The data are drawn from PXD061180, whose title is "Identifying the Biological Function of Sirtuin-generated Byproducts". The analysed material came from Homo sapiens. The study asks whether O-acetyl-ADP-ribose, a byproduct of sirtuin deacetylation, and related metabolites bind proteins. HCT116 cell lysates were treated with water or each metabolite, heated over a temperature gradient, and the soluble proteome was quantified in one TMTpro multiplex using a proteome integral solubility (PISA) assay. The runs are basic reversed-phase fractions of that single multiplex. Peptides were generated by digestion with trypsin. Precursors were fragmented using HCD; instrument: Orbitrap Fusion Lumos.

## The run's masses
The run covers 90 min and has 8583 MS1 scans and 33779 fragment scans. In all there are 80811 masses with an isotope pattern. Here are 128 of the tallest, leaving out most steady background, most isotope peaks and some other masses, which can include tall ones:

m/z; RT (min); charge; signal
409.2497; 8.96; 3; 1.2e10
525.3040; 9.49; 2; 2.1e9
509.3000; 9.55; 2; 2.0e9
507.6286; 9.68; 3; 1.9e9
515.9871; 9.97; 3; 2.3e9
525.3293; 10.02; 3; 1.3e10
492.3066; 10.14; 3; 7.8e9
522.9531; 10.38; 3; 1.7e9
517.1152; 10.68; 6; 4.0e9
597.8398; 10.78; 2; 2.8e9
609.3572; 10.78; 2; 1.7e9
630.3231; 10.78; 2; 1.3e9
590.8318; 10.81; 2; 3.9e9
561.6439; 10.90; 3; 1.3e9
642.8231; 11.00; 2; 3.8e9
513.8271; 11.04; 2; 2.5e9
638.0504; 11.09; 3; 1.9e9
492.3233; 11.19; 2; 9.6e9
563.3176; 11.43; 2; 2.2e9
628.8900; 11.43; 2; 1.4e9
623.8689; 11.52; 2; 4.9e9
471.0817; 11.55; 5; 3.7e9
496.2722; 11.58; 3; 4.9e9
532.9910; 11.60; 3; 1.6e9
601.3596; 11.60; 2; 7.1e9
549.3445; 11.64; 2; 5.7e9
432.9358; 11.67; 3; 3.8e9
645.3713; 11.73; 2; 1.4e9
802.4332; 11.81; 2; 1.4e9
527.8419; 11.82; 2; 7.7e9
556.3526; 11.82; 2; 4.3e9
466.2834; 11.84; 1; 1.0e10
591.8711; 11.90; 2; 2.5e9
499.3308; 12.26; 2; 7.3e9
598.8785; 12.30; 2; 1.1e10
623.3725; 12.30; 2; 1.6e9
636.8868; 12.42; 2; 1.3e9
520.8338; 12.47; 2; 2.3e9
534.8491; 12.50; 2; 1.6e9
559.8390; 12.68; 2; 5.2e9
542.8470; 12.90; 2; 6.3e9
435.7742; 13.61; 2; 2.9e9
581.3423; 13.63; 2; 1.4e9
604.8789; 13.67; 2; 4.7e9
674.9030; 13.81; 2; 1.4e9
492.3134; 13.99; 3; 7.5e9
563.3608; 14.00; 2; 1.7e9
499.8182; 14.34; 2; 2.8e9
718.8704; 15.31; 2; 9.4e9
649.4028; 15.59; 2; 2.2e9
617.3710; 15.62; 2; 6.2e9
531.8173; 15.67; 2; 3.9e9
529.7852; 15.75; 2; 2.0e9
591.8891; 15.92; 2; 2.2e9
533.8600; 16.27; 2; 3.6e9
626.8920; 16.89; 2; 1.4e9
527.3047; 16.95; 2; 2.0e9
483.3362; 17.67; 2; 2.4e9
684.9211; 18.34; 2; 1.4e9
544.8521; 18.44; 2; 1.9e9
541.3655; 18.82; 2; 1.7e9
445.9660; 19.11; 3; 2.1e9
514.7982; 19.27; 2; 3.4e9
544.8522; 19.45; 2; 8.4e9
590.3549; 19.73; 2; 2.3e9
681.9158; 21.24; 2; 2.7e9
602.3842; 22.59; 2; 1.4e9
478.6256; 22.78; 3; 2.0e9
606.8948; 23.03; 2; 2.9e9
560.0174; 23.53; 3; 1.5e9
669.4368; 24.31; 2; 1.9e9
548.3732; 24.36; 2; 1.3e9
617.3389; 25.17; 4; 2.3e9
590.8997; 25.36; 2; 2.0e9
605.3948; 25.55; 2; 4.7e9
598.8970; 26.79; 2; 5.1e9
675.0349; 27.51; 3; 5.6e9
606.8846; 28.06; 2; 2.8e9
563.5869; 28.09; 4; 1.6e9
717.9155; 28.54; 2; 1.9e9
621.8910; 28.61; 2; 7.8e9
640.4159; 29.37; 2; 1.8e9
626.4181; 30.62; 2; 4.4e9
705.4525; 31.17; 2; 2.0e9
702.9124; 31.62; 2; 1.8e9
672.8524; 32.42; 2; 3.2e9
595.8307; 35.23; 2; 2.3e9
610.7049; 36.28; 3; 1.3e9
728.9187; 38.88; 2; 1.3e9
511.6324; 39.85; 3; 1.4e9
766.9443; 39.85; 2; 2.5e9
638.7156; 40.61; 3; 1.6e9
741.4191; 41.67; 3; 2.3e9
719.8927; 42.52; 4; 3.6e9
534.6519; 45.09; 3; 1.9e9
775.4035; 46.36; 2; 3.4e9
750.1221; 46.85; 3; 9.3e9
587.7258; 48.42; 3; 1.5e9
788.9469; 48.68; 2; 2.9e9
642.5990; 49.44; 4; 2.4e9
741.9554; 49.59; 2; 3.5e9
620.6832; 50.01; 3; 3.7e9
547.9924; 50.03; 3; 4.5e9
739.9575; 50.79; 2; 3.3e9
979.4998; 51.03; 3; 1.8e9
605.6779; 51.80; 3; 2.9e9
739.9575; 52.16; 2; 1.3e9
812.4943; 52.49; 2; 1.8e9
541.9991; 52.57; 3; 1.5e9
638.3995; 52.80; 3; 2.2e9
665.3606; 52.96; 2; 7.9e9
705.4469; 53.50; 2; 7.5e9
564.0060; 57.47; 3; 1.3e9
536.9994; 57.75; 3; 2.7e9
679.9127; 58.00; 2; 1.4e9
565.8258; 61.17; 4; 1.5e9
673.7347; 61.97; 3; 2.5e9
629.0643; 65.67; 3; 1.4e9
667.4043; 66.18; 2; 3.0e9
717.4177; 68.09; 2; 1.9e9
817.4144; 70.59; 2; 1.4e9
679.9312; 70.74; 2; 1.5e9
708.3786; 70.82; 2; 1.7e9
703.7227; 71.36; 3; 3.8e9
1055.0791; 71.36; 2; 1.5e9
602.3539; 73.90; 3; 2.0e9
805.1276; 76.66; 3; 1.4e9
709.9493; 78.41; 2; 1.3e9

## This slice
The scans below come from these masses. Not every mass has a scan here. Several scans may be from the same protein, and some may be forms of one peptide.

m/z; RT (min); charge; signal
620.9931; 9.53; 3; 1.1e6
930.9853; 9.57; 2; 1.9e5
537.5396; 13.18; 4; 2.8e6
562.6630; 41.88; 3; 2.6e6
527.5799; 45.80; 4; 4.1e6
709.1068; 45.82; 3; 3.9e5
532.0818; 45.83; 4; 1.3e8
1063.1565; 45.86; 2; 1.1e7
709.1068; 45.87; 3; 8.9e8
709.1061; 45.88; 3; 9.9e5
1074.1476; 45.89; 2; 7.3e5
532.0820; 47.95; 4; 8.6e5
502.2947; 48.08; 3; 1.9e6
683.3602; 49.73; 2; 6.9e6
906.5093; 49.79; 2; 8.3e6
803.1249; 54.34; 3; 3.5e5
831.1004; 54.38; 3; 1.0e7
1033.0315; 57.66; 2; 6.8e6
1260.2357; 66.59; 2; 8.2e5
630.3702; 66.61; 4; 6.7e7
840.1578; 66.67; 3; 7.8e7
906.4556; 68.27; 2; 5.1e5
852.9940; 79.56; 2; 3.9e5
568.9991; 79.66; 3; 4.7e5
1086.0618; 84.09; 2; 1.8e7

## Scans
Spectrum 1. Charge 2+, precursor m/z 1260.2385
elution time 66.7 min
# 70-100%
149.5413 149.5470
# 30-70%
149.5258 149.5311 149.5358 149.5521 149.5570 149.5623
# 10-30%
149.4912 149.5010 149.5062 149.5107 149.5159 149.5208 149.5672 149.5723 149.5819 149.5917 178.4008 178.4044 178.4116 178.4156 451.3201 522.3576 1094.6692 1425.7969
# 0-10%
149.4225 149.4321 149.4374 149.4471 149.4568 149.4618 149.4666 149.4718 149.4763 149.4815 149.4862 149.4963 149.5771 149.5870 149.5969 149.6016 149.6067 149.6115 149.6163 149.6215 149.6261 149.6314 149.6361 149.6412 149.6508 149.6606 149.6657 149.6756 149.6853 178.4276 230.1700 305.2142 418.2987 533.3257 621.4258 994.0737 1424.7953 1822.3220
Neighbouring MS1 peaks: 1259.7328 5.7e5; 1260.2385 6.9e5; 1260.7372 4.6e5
Matched peaks:
* 522.3576 = y2
* 1094.6692 = b4
* 451.3201 = y1
* 1425.7969 = y10 M+1
* 1424.7953 = y10
* 533.3257 = b2
* 418.2987 = b1
* 305.2142 = whole tag
* 621.4258 = y3
Rank 1: [TMTpro]-IDEK[TMTpro]PETFESLVAK[TMTpro] picked at isotope +1
Estimated confidence: medium, 75%

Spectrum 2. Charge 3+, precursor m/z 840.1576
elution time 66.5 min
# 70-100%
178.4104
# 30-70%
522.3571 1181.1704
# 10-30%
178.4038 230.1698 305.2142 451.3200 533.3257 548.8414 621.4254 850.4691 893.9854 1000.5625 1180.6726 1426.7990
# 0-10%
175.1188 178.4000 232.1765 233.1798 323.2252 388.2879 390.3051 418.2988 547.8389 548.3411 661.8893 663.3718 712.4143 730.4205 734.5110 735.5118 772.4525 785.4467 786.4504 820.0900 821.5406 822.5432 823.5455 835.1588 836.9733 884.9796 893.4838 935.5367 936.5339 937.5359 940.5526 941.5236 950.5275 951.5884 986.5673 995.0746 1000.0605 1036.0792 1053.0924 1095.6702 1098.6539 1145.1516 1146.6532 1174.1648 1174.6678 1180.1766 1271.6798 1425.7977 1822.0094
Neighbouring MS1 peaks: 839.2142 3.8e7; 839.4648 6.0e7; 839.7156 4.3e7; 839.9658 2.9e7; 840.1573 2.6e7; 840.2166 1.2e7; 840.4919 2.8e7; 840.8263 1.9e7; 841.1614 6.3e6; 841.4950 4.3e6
Matched peaks:
* 522.3571 = y2
* 451.3200 = y1
* 621.4254 = y3
* 305.2142 = whole tag
* 533.3257 = b2
* 548.8414 = b4^2 M+2
* 548.3411 = b4^2 M+1
* 418.2988 = b1
* 547.8389 = b4^2
* 823.5455 = y5 M+2
* 822.5432 = y5 M+1
* 821.5406 = y5
* 734.5110 = y4
* 390.3051 = a1
Rank 1: [TMTpro]-IDEK[TMTpro]PETFESLVAK[TMTpro]
Estimated confidence: high, 99%

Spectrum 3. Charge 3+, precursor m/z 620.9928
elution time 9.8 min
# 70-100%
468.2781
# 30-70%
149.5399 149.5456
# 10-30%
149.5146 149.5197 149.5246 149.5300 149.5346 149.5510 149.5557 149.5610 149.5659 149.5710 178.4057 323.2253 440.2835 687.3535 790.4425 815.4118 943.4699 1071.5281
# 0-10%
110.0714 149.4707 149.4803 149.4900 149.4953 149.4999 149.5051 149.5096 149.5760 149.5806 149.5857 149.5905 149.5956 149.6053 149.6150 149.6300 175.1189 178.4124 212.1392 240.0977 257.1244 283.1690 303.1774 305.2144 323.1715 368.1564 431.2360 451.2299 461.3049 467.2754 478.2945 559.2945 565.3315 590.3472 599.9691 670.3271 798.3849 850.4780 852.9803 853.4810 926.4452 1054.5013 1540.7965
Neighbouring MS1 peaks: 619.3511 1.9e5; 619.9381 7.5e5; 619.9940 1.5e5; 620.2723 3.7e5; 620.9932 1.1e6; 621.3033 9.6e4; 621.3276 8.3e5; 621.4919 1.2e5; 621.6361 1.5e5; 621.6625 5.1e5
Matched peaks:
* 468.2781 = b1
* 815.4118 = y6
* 943.4699 = y7
* 687.3535 = y5
* 1071.5281 = y8
* 790.4425 = b4
* 440.2835 = a1
* 1054.5013 = y8-NH3
* 559.2945 = y4
* 305.2144 = whole tag
* 323.1715 = PPQ internal
* 175.1189 = y1
* 431.2360 = y3
* 451.2299 = PPQQ internal
* 303.1774 = y2
* 926.4452 = y7-NH3
* 798.3849 = y6-NH3
* 565.3315 = b2
* 670.3271 = y5-NH3
Rank 1: [TMTpro]-YPPQQQQQQQQR
Estimated confidence: high, 99%

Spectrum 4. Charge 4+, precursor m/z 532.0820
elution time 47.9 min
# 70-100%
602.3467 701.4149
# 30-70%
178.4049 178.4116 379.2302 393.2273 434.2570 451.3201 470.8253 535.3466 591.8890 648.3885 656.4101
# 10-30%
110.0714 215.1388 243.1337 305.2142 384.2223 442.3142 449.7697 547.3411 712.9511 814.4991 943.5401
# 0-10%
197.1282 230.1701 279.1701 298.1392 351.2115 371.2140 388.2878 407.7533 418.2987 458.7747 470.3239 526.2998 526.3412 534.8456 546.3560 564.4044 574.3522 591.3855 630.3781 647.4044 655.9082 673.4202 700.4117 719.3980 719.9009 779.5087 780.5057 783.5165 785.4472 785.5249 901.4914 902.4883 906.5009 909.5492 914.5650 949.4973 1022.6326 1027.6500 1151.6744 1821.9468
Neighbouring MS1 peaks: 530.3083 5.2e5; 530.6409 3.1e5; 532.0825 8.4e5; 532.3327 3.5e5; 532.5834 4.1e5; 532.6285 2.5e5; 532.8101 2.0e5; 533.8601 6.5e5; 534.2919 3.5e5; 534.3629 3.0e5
Matched peaks:
* 701.4149 = b4
* 602.3467 = b3
* 470.8253 = y3^2
* 535.3466 = y4^2
* 591.8890 = y5^2
* 434.2570 = b1
* 656.4101 = y6^2
* 451.3201 = y1
* 243.1337 = LE internal
* 814.4991 = b5
* 943.5401 = b6
* 712.9511 = y7^2
* 215.1388 = LE-CO internal
* 305.2142 = whole tag
* 442.3142 = y2^2
* 647.4044 = y6-H2O^2
* 526.3412 = y4-H2O^2
* 673.4202 = a4
* 574.3522 = a3
Rank 1: [TMTpro]-EPAVLELEGK[TMTpro]K[TMTpro]
Estimated confidence: high, 99%

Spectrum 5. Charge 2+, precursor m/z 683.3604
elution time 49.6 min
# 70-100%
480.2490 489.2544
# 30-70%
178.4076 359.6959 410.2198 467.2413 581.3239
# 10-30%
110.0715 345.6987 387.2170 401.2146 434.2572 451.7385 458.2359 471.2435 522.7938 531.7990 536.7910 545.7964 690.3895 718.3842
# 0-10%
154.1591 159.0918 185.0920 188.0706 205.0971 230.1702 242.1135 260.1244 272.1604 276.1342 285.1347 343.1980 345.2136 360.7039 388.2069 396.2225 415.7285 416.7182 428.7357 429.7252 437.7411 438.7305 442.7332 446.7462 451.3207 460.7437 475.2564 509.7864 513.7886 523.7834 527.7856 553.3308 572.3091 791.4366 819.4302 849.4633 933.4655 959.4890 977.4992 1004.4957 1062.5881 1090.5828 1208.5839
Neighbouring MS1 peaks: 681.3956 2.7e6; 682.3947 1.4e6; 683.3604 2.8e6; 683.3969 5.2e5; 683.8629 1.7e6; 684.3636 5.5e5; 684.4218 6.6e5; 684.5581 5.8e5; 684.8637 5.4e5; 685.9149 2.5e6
Matched peaks:
* 480.2490 = b6-H2O^2
* 489.2544 = b6^2
* 581.3239 = b2
* 410.2198 = b4^2
* 451.7385 = b5-H2O^2
* 718.3842 = b3
* 545.7964 = b7^2
* 434.2572 = b1
* 401.2146 = b4-H2O^2
* 690.3895 = a3
* 536.7910 = b7-H2O^2
* 110.0715 = imm H
* 460.7437 = b5^2
* 205.0971 = y1
* 276.1342 = y2
* 242.1135 = TTG-H2O internal
* 572.3091 = b8-H2O^2
* 977.4992 = b6
* 819.4302 = b4
* 272.1604 = TGL internal
* 553.3308 = a2
* 159.0918 = imm W
* 1090.5828 = b7
* 343.1980 = TGLA internal
* 791.4366 = a4
* 260.1244 = TTG internal
* 1062.5881 = a7
* 285.1347 = FH internal
* 959.4890 = b6-H2O
Rank 1: [TMTpro]-EFHTTGLAW
Estimated confidence: high, 99%

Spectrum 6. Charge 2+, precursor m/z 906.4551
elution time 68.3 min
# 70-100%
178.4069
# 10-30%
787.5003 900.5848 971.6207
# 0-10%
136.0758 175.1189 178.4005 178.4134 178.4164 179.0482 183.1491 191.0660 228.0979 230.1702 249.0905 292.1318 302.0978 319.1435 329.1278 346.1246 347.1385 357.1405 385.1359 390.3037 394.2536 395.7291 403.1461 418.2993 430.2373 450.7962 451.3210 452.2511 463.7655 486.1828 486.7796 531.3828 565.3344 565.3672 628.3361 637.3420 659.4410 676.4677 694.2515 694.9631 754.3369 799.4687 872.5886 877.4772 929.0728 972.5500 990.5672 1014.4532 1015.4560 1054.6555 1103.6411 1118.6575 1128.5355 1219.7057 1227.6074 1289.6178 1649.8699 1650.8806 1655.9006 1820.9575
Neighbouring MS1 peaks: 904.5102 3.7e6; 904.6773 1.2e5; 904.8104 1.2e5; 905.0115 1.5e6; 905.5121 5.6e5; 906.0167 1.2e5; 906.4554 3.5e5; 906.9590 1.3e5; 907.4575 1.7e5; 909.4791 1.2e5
Matched peaks:
* 971.6207 = b6
* 900.5848 = b5
* 787.5003 = b4
* 531.3828 = b2
* 418.2993 = b1
* 659.4410 = b3
* 1118.6575 = b7
* 872.5886 = a5
* 1054.6555 = b7-CH4SO
* 191.0660 = y2
* 302.0978 = y3-H2O
* 1219.7057 = b8
* 694.2515 = y7
* 346.1246 = SEE internal
* 403.1461 = GSEE internal
* 390.3037 = a1
Rank 1: [TMTpro]-LLQQLAM[Oxidation]TGSEEGD
Estimated confidence: high, 99%

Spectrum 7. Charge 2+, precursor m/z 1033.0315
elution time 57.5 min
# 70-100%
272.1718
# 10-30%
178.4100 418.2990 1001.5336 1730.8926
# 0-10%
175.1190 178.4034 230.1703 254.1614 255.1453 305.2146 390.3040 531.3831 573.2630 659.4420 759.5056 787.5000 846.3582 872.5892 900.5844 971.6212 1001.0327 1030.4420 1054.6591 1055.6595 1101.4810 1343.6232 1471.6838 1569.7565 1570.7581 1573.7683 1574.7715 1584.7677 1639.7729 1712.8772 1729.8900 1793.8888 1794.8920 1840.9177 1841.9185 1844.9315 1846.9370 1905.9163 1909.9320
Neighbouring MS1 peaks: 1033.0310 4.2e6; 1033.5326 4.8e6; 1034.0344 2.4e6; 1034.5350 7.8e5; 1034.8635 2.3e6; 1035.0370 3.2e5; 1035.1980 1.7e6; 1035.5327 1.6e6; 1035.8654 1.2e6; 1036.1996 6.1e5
Compared with scan 6, this peptide measures about 253.15 Da heavier. Shared peaks include that scan's b1, b2, b3, b4, b5 and b6.
Matched peaks:
* 272.1718 = y2
* 418.2990 = b1
* 175.1190 = y1
* 900.5844 = b5
* 787.5000 = b4
* 531.3831 = b2
* 971.6212 = b6
* 659.4420 = b3
* 1729.8900 = b14-CH4SO
* 255.1453 = y2-NH3
* 1001.0327 = prec-CH4SO^2
* 390.3040 = a1
* 305.2146 = whole tag
* 846.3582 = y8
* 1793.8888 = b14
* 1055.6595 = b7-CH4SO M+1
* 254.1614 = y2-H2O
* 872.5892 = a5
* 1101.4810 = y11-CH4SO
* 1054.6591 = b7-CH4SO
* 759.5056 = a4
* 573.2630 = y5
* 1030.4420 = y10-CH4SO
Rank 1: [TMTpro]-LLQQLAM[Oxidation]TGSEEGDPR
Estimated confidence: high, 99%

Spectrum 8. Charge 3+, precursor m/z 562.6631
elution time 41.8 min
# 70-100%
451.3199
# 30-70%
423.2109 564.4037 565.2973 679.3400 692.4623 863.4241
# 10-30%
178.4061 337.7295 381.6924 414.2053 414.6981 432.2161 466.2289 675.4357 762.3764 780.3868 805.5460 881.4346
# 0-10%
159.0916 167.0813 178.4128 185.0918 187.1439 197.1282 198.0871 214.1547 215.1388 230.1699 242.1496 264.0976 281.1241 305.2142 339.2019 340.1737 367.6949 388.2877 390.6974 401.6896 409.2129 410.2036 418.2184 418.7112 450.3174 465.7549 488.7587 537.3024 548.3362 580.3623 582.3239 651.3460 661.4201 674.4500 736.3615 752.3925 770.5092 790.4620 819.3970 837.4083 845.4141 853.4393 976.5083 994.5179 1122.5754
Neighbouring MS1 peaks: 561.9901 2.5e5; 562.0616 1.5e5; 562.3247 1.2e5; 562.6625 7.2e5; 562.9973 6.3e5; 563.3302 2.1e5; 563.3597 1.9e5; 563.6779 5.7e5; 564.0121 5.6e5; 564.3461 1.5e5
Matched peaks:
* 451.3199 = y1
* 564.4037 = y2
* 679.3400 = b3
* 692.4623 = y3
* 863.4241 = b5-H2O
* 881.4346 = b5
* 675.4357 = y3-NH3
* 780.3868 = b4
* 762.3764 = b4-H2O
* 805.5460 = y4
* 994.5179 = b6
* 242.1496 = LQ internal
* 197.1282 = TL-H2O internal
* 305.2142 = whole tag
* 187.1439 = TL-CO internal
* 674.4500 = y3-H2O
* 752.3925 = a4
* 976.5083 = b6-H2O
* 1122.5754 = b7
* 214.1547 = LQ-CO internal
* 215.1388 = TL internal
* 651.3460 = a3
* 853.4393 = a5
Rank 1: [TMTpro]-C[Carbamidomethyl]VN[Deamidated]TTLQIK[TMTpro]
Estimated confidence: low, 40%

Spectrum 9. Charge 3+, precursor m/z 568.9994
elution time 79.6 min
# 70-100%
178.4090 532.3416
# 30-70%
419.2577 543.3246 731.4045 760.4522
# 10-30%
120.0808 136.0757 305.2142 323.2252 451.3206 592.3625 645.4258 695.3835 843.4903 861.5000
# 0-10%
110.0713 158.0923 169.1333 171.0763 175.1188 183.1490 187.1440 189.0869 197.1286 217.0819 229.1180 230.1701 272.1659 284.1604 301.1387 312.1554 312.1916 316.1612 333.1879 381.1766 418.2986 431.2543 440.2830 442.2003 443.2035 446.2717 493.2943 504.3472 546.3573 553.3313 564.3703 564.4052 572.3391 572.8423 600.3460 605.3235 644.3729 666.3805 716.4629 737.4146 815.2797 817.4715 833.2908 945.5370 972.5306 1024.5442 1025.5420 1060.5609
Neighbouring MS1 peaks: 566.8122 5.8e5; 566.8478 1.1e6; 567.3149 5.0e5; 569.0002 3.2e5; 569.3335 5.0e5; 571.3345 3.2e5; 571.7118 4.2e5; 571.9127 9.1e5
Matched peaks:
* 532.3416 = b2
* 543.3246 = y5
* 731.4045 = y7
* 760.4522 = b4
* 419.2577 = b1
* 861.5000 = b5
* 645.4258 = b3
* 843.4903 = b5-H2O
* 305.2142 = whole tag
* 175.1188 = y1
* 504.3472 = a2
* 1060.5609 = y10
* 272.1659 = y5^2
* 644.3729 = y6
* 229.1180 = ID internal
* 446.2717 = y4
* 217.0819 = DT internal
* 945.5370 = y9
* 189.0869 = ST internal
* 312.1916 = TPL internal
* 333.1879 = y3
* 171.0763 = ST-H2O internal
* 316.1612 = y3-NH3
* 158.0923 = y1-NH3
Rank 1: [TMTpro]-NLIDTLSTPLTGR
Estimated confidence: high, 99%

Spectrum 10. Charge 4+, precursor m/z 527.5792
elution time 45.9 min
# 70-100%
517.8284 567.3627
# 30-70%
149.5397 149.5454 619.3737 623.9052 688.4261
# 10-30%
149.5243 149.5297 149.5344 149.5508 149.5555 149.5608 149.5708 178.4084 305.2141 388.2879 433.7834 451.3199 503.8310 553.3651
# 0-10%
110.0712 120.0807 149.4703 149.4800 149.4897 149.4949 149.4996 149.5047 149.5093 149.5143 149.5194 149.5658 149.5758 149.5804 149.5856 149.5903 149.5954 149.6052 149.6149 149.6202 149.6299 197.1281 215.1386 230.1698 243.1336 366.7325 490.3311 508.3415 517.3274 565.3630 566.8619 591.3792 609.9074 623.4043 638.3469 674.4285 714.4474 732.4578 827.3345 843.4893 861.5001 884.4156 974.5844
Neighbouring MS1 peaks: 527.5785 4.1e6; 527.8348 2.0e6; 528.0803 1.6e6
Matched peaks:
* 567.3627 = b5^2
* 517.8284 = b4^2
* 619.3737 = y3
* 688.4261 = b7^2
* 623.9052 = b6^2
* 433.7834 = b2^2
* 305.2141 = whole tag
* 451.3199 = y1
* 508.3415 = y2
* 861.5001 = y5
* 490.3311 = y2-H2O
* 714.4474 = y4-H2O
* 732.4578 = y4
* 243.1336 = LE internal
* 215.1386 = LE-CO internal
* 366.7325 = y4^2
* 974.5844 = y6
* 843.4893 = y5-H2O
Rank 1: [TMTpro]-K[TMTpro]EPAVLELE[Dehydrated]GK[TMTpro]
Estimated confidence: fairly high, 90%

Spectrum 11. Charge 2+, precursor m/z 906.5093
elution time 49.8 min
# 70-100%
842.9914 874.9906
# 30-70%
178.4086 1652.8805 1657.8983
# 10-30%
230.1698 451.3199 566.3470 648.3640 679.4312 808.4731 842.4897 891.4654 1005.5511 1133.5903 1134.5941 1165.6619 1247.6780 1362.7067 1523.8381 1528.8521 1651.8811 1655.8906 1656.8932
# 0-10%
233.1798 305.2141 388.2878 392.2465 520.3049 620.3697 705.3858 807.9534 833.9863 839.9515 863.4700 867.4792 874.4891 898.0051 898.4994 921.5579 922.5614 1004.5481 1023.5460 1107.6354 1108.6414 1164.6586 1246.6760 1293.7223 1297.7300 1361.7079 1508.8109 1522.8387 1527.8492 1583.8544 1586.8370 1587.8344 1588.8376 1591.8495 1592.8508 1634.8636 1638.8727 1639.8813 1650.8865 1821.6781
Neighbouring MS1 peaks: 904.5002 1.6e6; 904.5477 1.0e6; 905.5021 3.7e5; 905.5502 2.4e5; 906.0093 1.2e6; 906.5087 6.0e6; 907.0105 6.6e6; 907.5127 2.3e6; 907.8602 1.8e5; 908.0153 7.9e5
Matched peaks:
* 451.3199 = y1
* 1134.5941 = b7 M+1
* 566.3470 = y2
* 1133.5903 = b7
* 891.4654 = b5
* 648.3640 = b3
* 679.4312 = y3
* 808.4731 = y4
* 305.2141 = whole tag
* 1361.7079 = b9
* 392.2465 = b1
* 922.5614 = y5 M+1
* 705.3858 = b4
* 1004.5481 = b6
* 921.5579 = y5
* 898.4994 = prec-NH3^2 M+1
* 520.3049 = b2
* 1164.6586 = y7
* 898.0051 = prec-NH3^2
* 863.4700 = a5
* 1246.6760 = b8
* 620.3697 = a3
* 1107.6354 = y6
Rank 1: [TMTpro]-SQQGWLEIDK[TMTpro]
Estimated confidence: high, 99%

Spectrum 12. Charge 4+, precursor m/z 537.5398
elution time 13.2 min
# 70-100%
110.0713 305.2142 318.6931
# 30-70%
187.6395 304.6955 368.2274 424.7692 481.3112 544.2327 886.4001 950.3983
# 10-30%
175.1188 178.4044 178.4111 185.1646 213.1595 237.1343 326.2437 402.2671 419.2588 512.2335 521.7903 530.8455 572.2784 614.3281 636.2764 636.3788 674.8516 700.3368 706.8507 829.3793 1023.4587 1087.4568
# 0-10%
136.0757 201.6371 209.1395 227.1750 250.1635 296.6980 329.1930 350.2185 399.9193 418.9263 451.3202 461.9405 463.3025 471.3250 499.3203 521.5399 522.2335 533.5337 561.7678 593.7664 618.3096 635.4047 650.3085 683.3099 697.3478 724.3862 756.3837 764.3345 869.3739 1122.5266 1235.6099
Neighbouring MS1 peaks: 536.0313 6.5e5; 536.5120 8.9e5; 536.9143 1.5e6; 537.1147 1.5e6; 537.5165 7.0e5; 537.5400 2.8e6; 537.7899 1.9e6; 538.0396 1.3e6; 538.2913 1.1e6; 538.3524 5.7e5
Matched peaks:
* 305.2142 = whole tag
* 318.6931 = b3^2
* 110.0713 = imm H
* 368.2274 = b4^2
* 886.4001 = y8-CH4SO
* 424.7692 = b5^2
* 481.3112 = b6^2
* 950.3983 = y8
* 544.2327 = y9^2
* 1023.4587 = y9-CH4SO
* 512.2335 = y9-CH4SO^2
* 1087.4568 = y9
* 402.2671 = b1
* 572.2784 = y5-CH4SO
* 636.3788 = b3
* 700.3368 = y6-CH4SO
* 326.2437 = VIL internal
* 674.8516 = y12-CH4SO^2
* 419.2588 = b9^3 M+1
* 213.1595 = VI internal
* 829.3793 = y7-CH4SO
* 530.8455 = b7^2
* 636.2764 = y5
* 185.1646 = VI-CO internal
* 237.1343 = HV internal
* 175.1188 = y1
* 521.7903 = prec-CH4SO^4 M+1
* 706.8507 = y12^2
* 724.3862 = y13-CH4SO^2
* 764.3345 = y6
* 461.9405 = b10^3
* 1122.5266 = y10-CH4SO
* 418.9263 = b9^3
* 399.9193 = b8^3
* 756.3837 = y13^2
* 521.5399 = prec-CH4SO^4
* 227.1750 = IL internal
* 329.1930 = y3-CH4SO
* 463.3025 = HVIL internal
* 350.2185 = HVI internal
* 209.1395 = HV-CO internal
* 471.3250 = a2
* 522.2335 = y4
* 499.3203 = b2
* 1235.6099 = y11-CH4SO
* 593.7664 = y10^2
* 561.7678 = y10-CH4SO^2
* 618.3096 = y11-CH4SO^2
* 650.3085 = y11^2
Rank 1: [TMTpro]-PPHVILVHGEQNEM[Oxidation]AR
Estimated confidence: high, 99%

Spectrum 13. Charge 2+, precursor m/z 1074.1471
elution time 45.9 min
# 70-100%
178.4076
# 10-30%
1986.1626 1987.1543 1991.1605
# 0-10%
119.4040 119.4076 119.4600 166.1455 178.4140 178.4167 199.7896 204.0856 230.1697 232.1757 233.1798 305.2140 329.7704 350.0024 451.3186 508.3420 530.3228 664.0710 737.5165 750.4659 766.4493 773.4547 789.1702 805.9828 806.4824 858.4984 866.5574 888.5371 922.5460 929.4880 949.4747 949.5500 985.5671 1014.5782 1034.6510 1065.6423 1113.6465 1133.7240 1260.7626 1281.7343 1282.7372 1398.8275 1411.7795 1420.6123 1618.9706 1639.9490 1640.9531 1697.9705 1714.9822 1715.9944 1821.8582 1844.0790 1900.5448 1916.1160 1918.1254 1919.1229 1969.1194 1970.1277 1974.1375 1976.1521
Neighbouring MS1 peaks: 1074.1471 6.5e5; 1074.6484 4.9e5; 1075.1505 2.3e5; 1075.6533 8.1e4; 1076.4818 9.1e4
Matched peaks:
* 1282.7372 = y9 M+1
* 1281.7343 = y9
* 866.5574 = b2
* 508.3420 = y2
* 737.5165 = b1
* 1065.6423 = prec-NH3^2
* 1639.9490 = b9
* 1014.5782 = y6
* 750.4659 = y4
* 1034.6510 = b4
* 305.2140 = whole tag
* 1133.7240 = b5
* 1113.6465 = y7
* 451.3186 = y1
Rank 1: [TMTpro]-K[TMTpro]EPAVLELEGK[TMTpro] with a sodium ion in place of a proton (+21.982 Da) (unlocalised)
Estimated confidence: low, 40%

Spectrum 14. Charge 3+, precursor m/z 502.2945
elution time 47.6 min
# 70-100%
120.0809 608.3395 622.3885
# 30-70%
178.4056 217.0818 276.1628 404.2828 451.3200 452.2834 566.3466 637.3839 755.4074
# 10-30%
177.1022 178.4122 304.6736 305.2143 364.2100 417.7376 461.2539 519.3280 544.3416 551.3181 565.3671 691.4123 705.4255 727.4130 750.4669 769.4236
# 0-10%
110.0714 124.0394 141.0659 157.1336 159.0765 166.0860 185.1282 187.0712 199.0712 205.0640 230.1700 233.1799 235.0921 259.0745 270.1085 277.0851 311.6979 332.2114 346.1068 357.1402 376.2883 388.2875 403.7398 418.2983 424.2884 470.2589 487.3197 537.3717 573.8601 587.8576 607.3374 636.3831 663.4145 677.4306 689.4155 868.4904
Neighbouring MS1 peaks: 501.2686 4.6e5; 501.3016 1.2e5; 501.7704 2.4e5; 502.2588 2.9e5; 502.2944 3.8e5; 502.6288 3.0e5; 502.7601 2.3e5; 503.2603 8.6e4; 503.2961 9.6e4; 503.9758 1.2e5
Matched peaks:
* 608.3395 = b3
* 120.0809 = imm F
* 566.3466 = y2
* 637.3839 = y3
* 755.4074 = b4
* 451.3200 = y1
* 404.2828 = b1
* 551.3181 = b2
* 727.4130 = a4
* 691.4123 = b4-CH4SO
* 750.4669 = y4
* 305.2143 = whole tag
* 544.3416 = b3-CH4SO
* 376.2883 = a1
* 205.0640 = M[Oxidation]G internal
* 157.1336 = LA-CO internal
* 868.4904 = b5
* 159.0765 = AD-CO internal
* 185.1282 = LA internal
* 487.3197 = b2-CH4SO
* 187.0712 = AD internal
Rank 1: [TMTpro]-VM[Oxidation]GFLADK[TMTpro]
Estimated confidence: high, 99%

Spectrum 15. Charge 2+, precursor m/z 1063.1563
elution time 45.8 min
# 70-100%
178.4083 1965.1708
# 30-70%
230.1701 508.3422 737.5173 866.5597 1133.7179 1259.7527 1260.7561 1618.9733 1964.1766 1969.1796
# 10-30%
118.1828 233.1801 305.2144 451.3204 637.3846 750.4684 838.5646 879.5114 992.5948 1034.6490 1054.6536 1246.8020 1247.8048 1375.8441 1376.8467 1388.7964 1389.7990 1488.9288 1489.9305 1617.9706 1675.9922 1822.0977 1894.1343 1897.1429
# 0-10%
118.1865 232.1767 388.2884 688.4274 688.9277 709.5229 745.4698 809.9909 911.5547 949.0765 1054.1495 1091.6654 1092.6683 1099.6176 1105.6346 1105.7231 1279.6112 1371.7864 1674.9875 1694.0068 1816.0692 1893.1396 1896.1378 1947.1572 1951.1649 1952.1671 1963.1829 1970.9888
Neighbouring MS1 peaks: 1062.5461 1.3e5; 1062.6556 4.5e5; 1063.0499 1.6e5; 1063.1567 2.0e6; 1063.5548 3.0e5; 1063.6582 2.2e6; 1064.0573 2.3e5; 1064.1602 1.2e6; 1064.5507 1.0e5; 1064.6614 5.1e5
Against scan 10, the neutral mass is about 18.01 Da heavier. Recurring here: that scan's b7^2, y1 and y2. Moved by the same mass: that scan's y3 to 637.3846, y4 to 750.4684, y5 to 879.5114, y6 to 992.5948.
Matched peaks:
* 866.5597 = b2
* 508.3422 = y2
* 737.5173 = b1
* 1259.7527 = y9
* 1133.7179 = b5
* 1376.8467 = b7 M+1
* 750.4684 = y4
* 1389.7990 = y10 M+1
* 637.3846 = y3
* 992.5948 = y6
* 1375.8441 = b7
* 1034.6490 = b4
* 451.3204 = y1
* 1388.7964 = y10
* 1489.9305 = b8 M+1
* 305.2144 = whole tag
* 1247.8048 = b6 M+1
* 1246.8020 = b6
* 879.5114 = y5
* 1617.9706 = b9
* 838.5646 = a2
* 1488.9288 = b8
* 1675.9922 = b10 M+1
* 1092.6683 = y7 M+1
* 1091.6654 = y7
* 688.4274 = b7^2
* 688.9277 = b7^2 M+1
* 709.5229 = a1
* 1054.1495 = prec-H2O^2
* 1105.7231 = a5
* 1674.9875 = b10
Rank 1: [TMTpro]-K[TMTpro]EPAVLELEGK[TMTpro]
Estimated confidence: high, 99%

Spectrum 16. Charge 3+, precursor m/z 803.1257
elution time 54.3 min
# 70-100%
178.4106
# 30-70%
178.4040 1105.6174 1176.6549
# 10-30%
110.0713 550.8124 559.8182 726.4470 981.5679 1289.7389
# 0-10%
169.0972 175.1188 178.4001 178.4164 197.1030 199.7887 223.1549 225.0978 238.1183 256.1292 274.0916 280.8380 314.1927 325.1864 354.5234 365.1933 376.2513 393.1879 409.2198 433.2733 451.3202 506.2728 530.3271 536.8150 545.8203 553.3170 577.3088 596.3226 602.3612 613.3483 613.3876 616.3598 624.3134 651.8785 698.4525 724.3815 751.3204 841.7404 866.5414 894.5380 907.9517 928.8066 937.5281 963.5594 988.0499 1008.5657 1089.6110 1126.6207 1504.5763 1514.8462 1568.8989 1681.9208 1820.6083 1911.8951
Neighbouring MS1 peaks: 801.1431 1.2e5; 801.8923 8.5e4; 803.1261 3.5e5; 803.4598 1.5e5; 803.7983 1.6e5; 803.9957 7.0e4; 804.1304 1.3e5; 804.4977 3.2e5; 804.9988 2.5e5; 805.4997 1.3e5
Matched peaks:
* 1105.6174 = y10
* 1176.6549 = y11
* 726.4470 = b5
* 981.5679 = b8
* 559.8182 = b9^2
* 550.8124 = b9-H2O^2
* 110.0713 = imm H
* 1289.7389 = y12
* 616.3598 = b10^2
* 651.8785 = b11^2
* 963.5594 = b8-H2O
* 937.5281 = y8
* 698.4525 = a5
* 613.3483 = y5
* 256.1292 = PAS internal
* 433.2733 = b2
* 894.5380 = b7
* 596.3226 = y5-NH3
* 393.1879 = PASH internal
* 1681.9208 = y16
* 238.1183 = PAS-H2O internal
* 197.1030 = SH-CO internal
* 1008.5657 = y9
* 175.1188 = y1
* 376.2513 = b1
* 506.2728 = PASHI internal
* 577.3088 = PASHIA internal
* 553.3170 = y10^2
* 988.0499 = y19^2
* 225.0978 = SH internal
* 325.1864 = PVQ internal
* 866.5414 = a7
* 530.3271 = b3
* 169.0972 = PA internal
* 409.2198 = ASHI internal
* 724.3815 = y6-NH3
Rank 1: [TMTpro]-AGPPVPASHIAPAPVQPPMIR
Estimated confidence: high, 99%

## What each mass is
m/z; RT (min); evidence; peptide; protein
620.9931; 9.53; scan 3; [TMTpro]-YPPQQQQQQQQR; ARID1A
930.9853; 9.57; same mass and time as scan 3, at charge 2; [TMTpro]-YPPQQQQQQQQR; ARID1A
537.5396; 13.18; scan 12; [TMTpro]-PPHVILVHGEQNEM[Oxidation]AR; CPSF3
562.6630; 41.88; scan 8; [TMTpro]-C[Carbamidomethyl]VN[Deamidated]TTLQIK[TMTpro] (only a guess); CAP1, if the peptide is right
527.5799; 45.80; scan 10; [TMTpro]-K[TMTpro]EPAVLELE[Dehydrated]GK[TMTpro]; CAP1
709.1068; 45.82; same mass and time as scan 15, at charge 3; [TMTpro]-K[TMTpro]EPAVLELEGK[TMTpro]; CAP1
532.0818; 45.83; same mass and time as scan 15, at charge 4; [TMTpro]-K[TMTpro]EPAVLELEGK[TMTpro]; CAP1
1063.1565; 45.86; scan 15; [TMTpro]-K[TMTpro]EPAVLELEGK[TMTpro]; CAP1
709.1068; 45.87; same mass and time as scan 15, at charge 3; [TMTpro]-K[TMTpro]EPAVLELEGK[TMTpro]; CAP1
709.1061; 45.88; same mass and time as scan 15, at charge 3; [TMTpro]-K[TMTpro]EPAVLELEGK[TMTpro]; CAP1
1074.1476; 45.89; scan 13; [TMTpro]-K[TMTpro]EPAVLELEGK[TMTpro] plus a sodium ion in place of a proton (+21.982 Da), site not determined (only a guess); CAP1, if the peptide is right
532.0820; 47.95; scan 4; [TMTpro]-EPAVLELEGK[TMTpro]K[TMTpro]; CAP1
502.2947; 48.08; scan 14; [TMTpro]-VM[Oxidation]GFLADK[TMTpro]; CPSF3
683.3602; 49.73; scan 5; [TMTpro]-EFHTTGLAW; CAP1
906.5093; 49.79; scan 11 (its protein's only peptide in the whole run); [TMTpro]-SQQGWLEIDK[TMTpro]; TAMM41 (rests on one peptide)
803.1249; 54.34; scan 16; [TMTpro]-AGPPVPASHIAPAPVQPPMIR; ARID1A
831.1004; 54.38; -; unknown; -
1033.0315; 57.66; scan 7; [TMTpro]-LLQQLAM[Oxidation]TGSEEGDPR; GAPVD1
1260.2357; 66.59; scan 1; [TMTpro]-IDEK[TMTpro]PETFESLVAK[TMTpro] picked at isotope +1 (uncertain); SLC4A1AP, if the peptide is right
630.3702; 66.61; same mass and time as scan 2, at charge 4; [TMTpro]-IDEK[TMTpro]PETFESLVAK[TMTpro]; SLC4A1AP
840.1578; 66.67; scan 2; [TMTpro]-IDEK[TMTpro]PETFESLVAK[TMTpro]; SLC4A1AP
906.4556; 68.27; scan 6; [TMTpro]-LLQQLAM[Oxidation]TGSEEGD; GAPVD1
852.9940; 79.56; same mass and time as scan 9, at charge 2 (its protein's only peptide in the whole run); [TMTpro]-NLIDTLSTPLTGR; ARFGEF3 (rests on one peptide)
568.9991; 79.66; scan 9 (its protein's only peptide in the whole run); [TMTpro]-NLIDTLSTPLTGR; ARFGEF3 (rests on one peptide)
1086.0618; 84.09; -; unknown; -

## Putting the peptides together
- Scans 3 and 16: 2 peptides of AT-rich interactive domain-containing protein 1A (ARID1A, O14497). These scans cover residues 1324-1335 and 1616-1636 of its 2285 residues.
- Scans 4, 5, 10 and 15: 3 peptides of Adenylyl cyclase-associated protein 1 (CAP1, Q01518). These scans cover residues 199-207 and 317-328 of its 475 residues. Scans 8 and 13 may belong here too.
- Scans 6 and 7: 2 peptides of GTPase-activating protein and VPS9 domain-containing protein 1 (GAPVD1, Q14C86). These scans cover residues 347-362 of its 1478 residues.
- Scans 12 and 14: 2 peptides of Cleavage and polyadenylation specificity factor subunit 3 (CPSF3, Q9UKF6). These scans cover residues 411-426 and 466-473 of its 684 residues.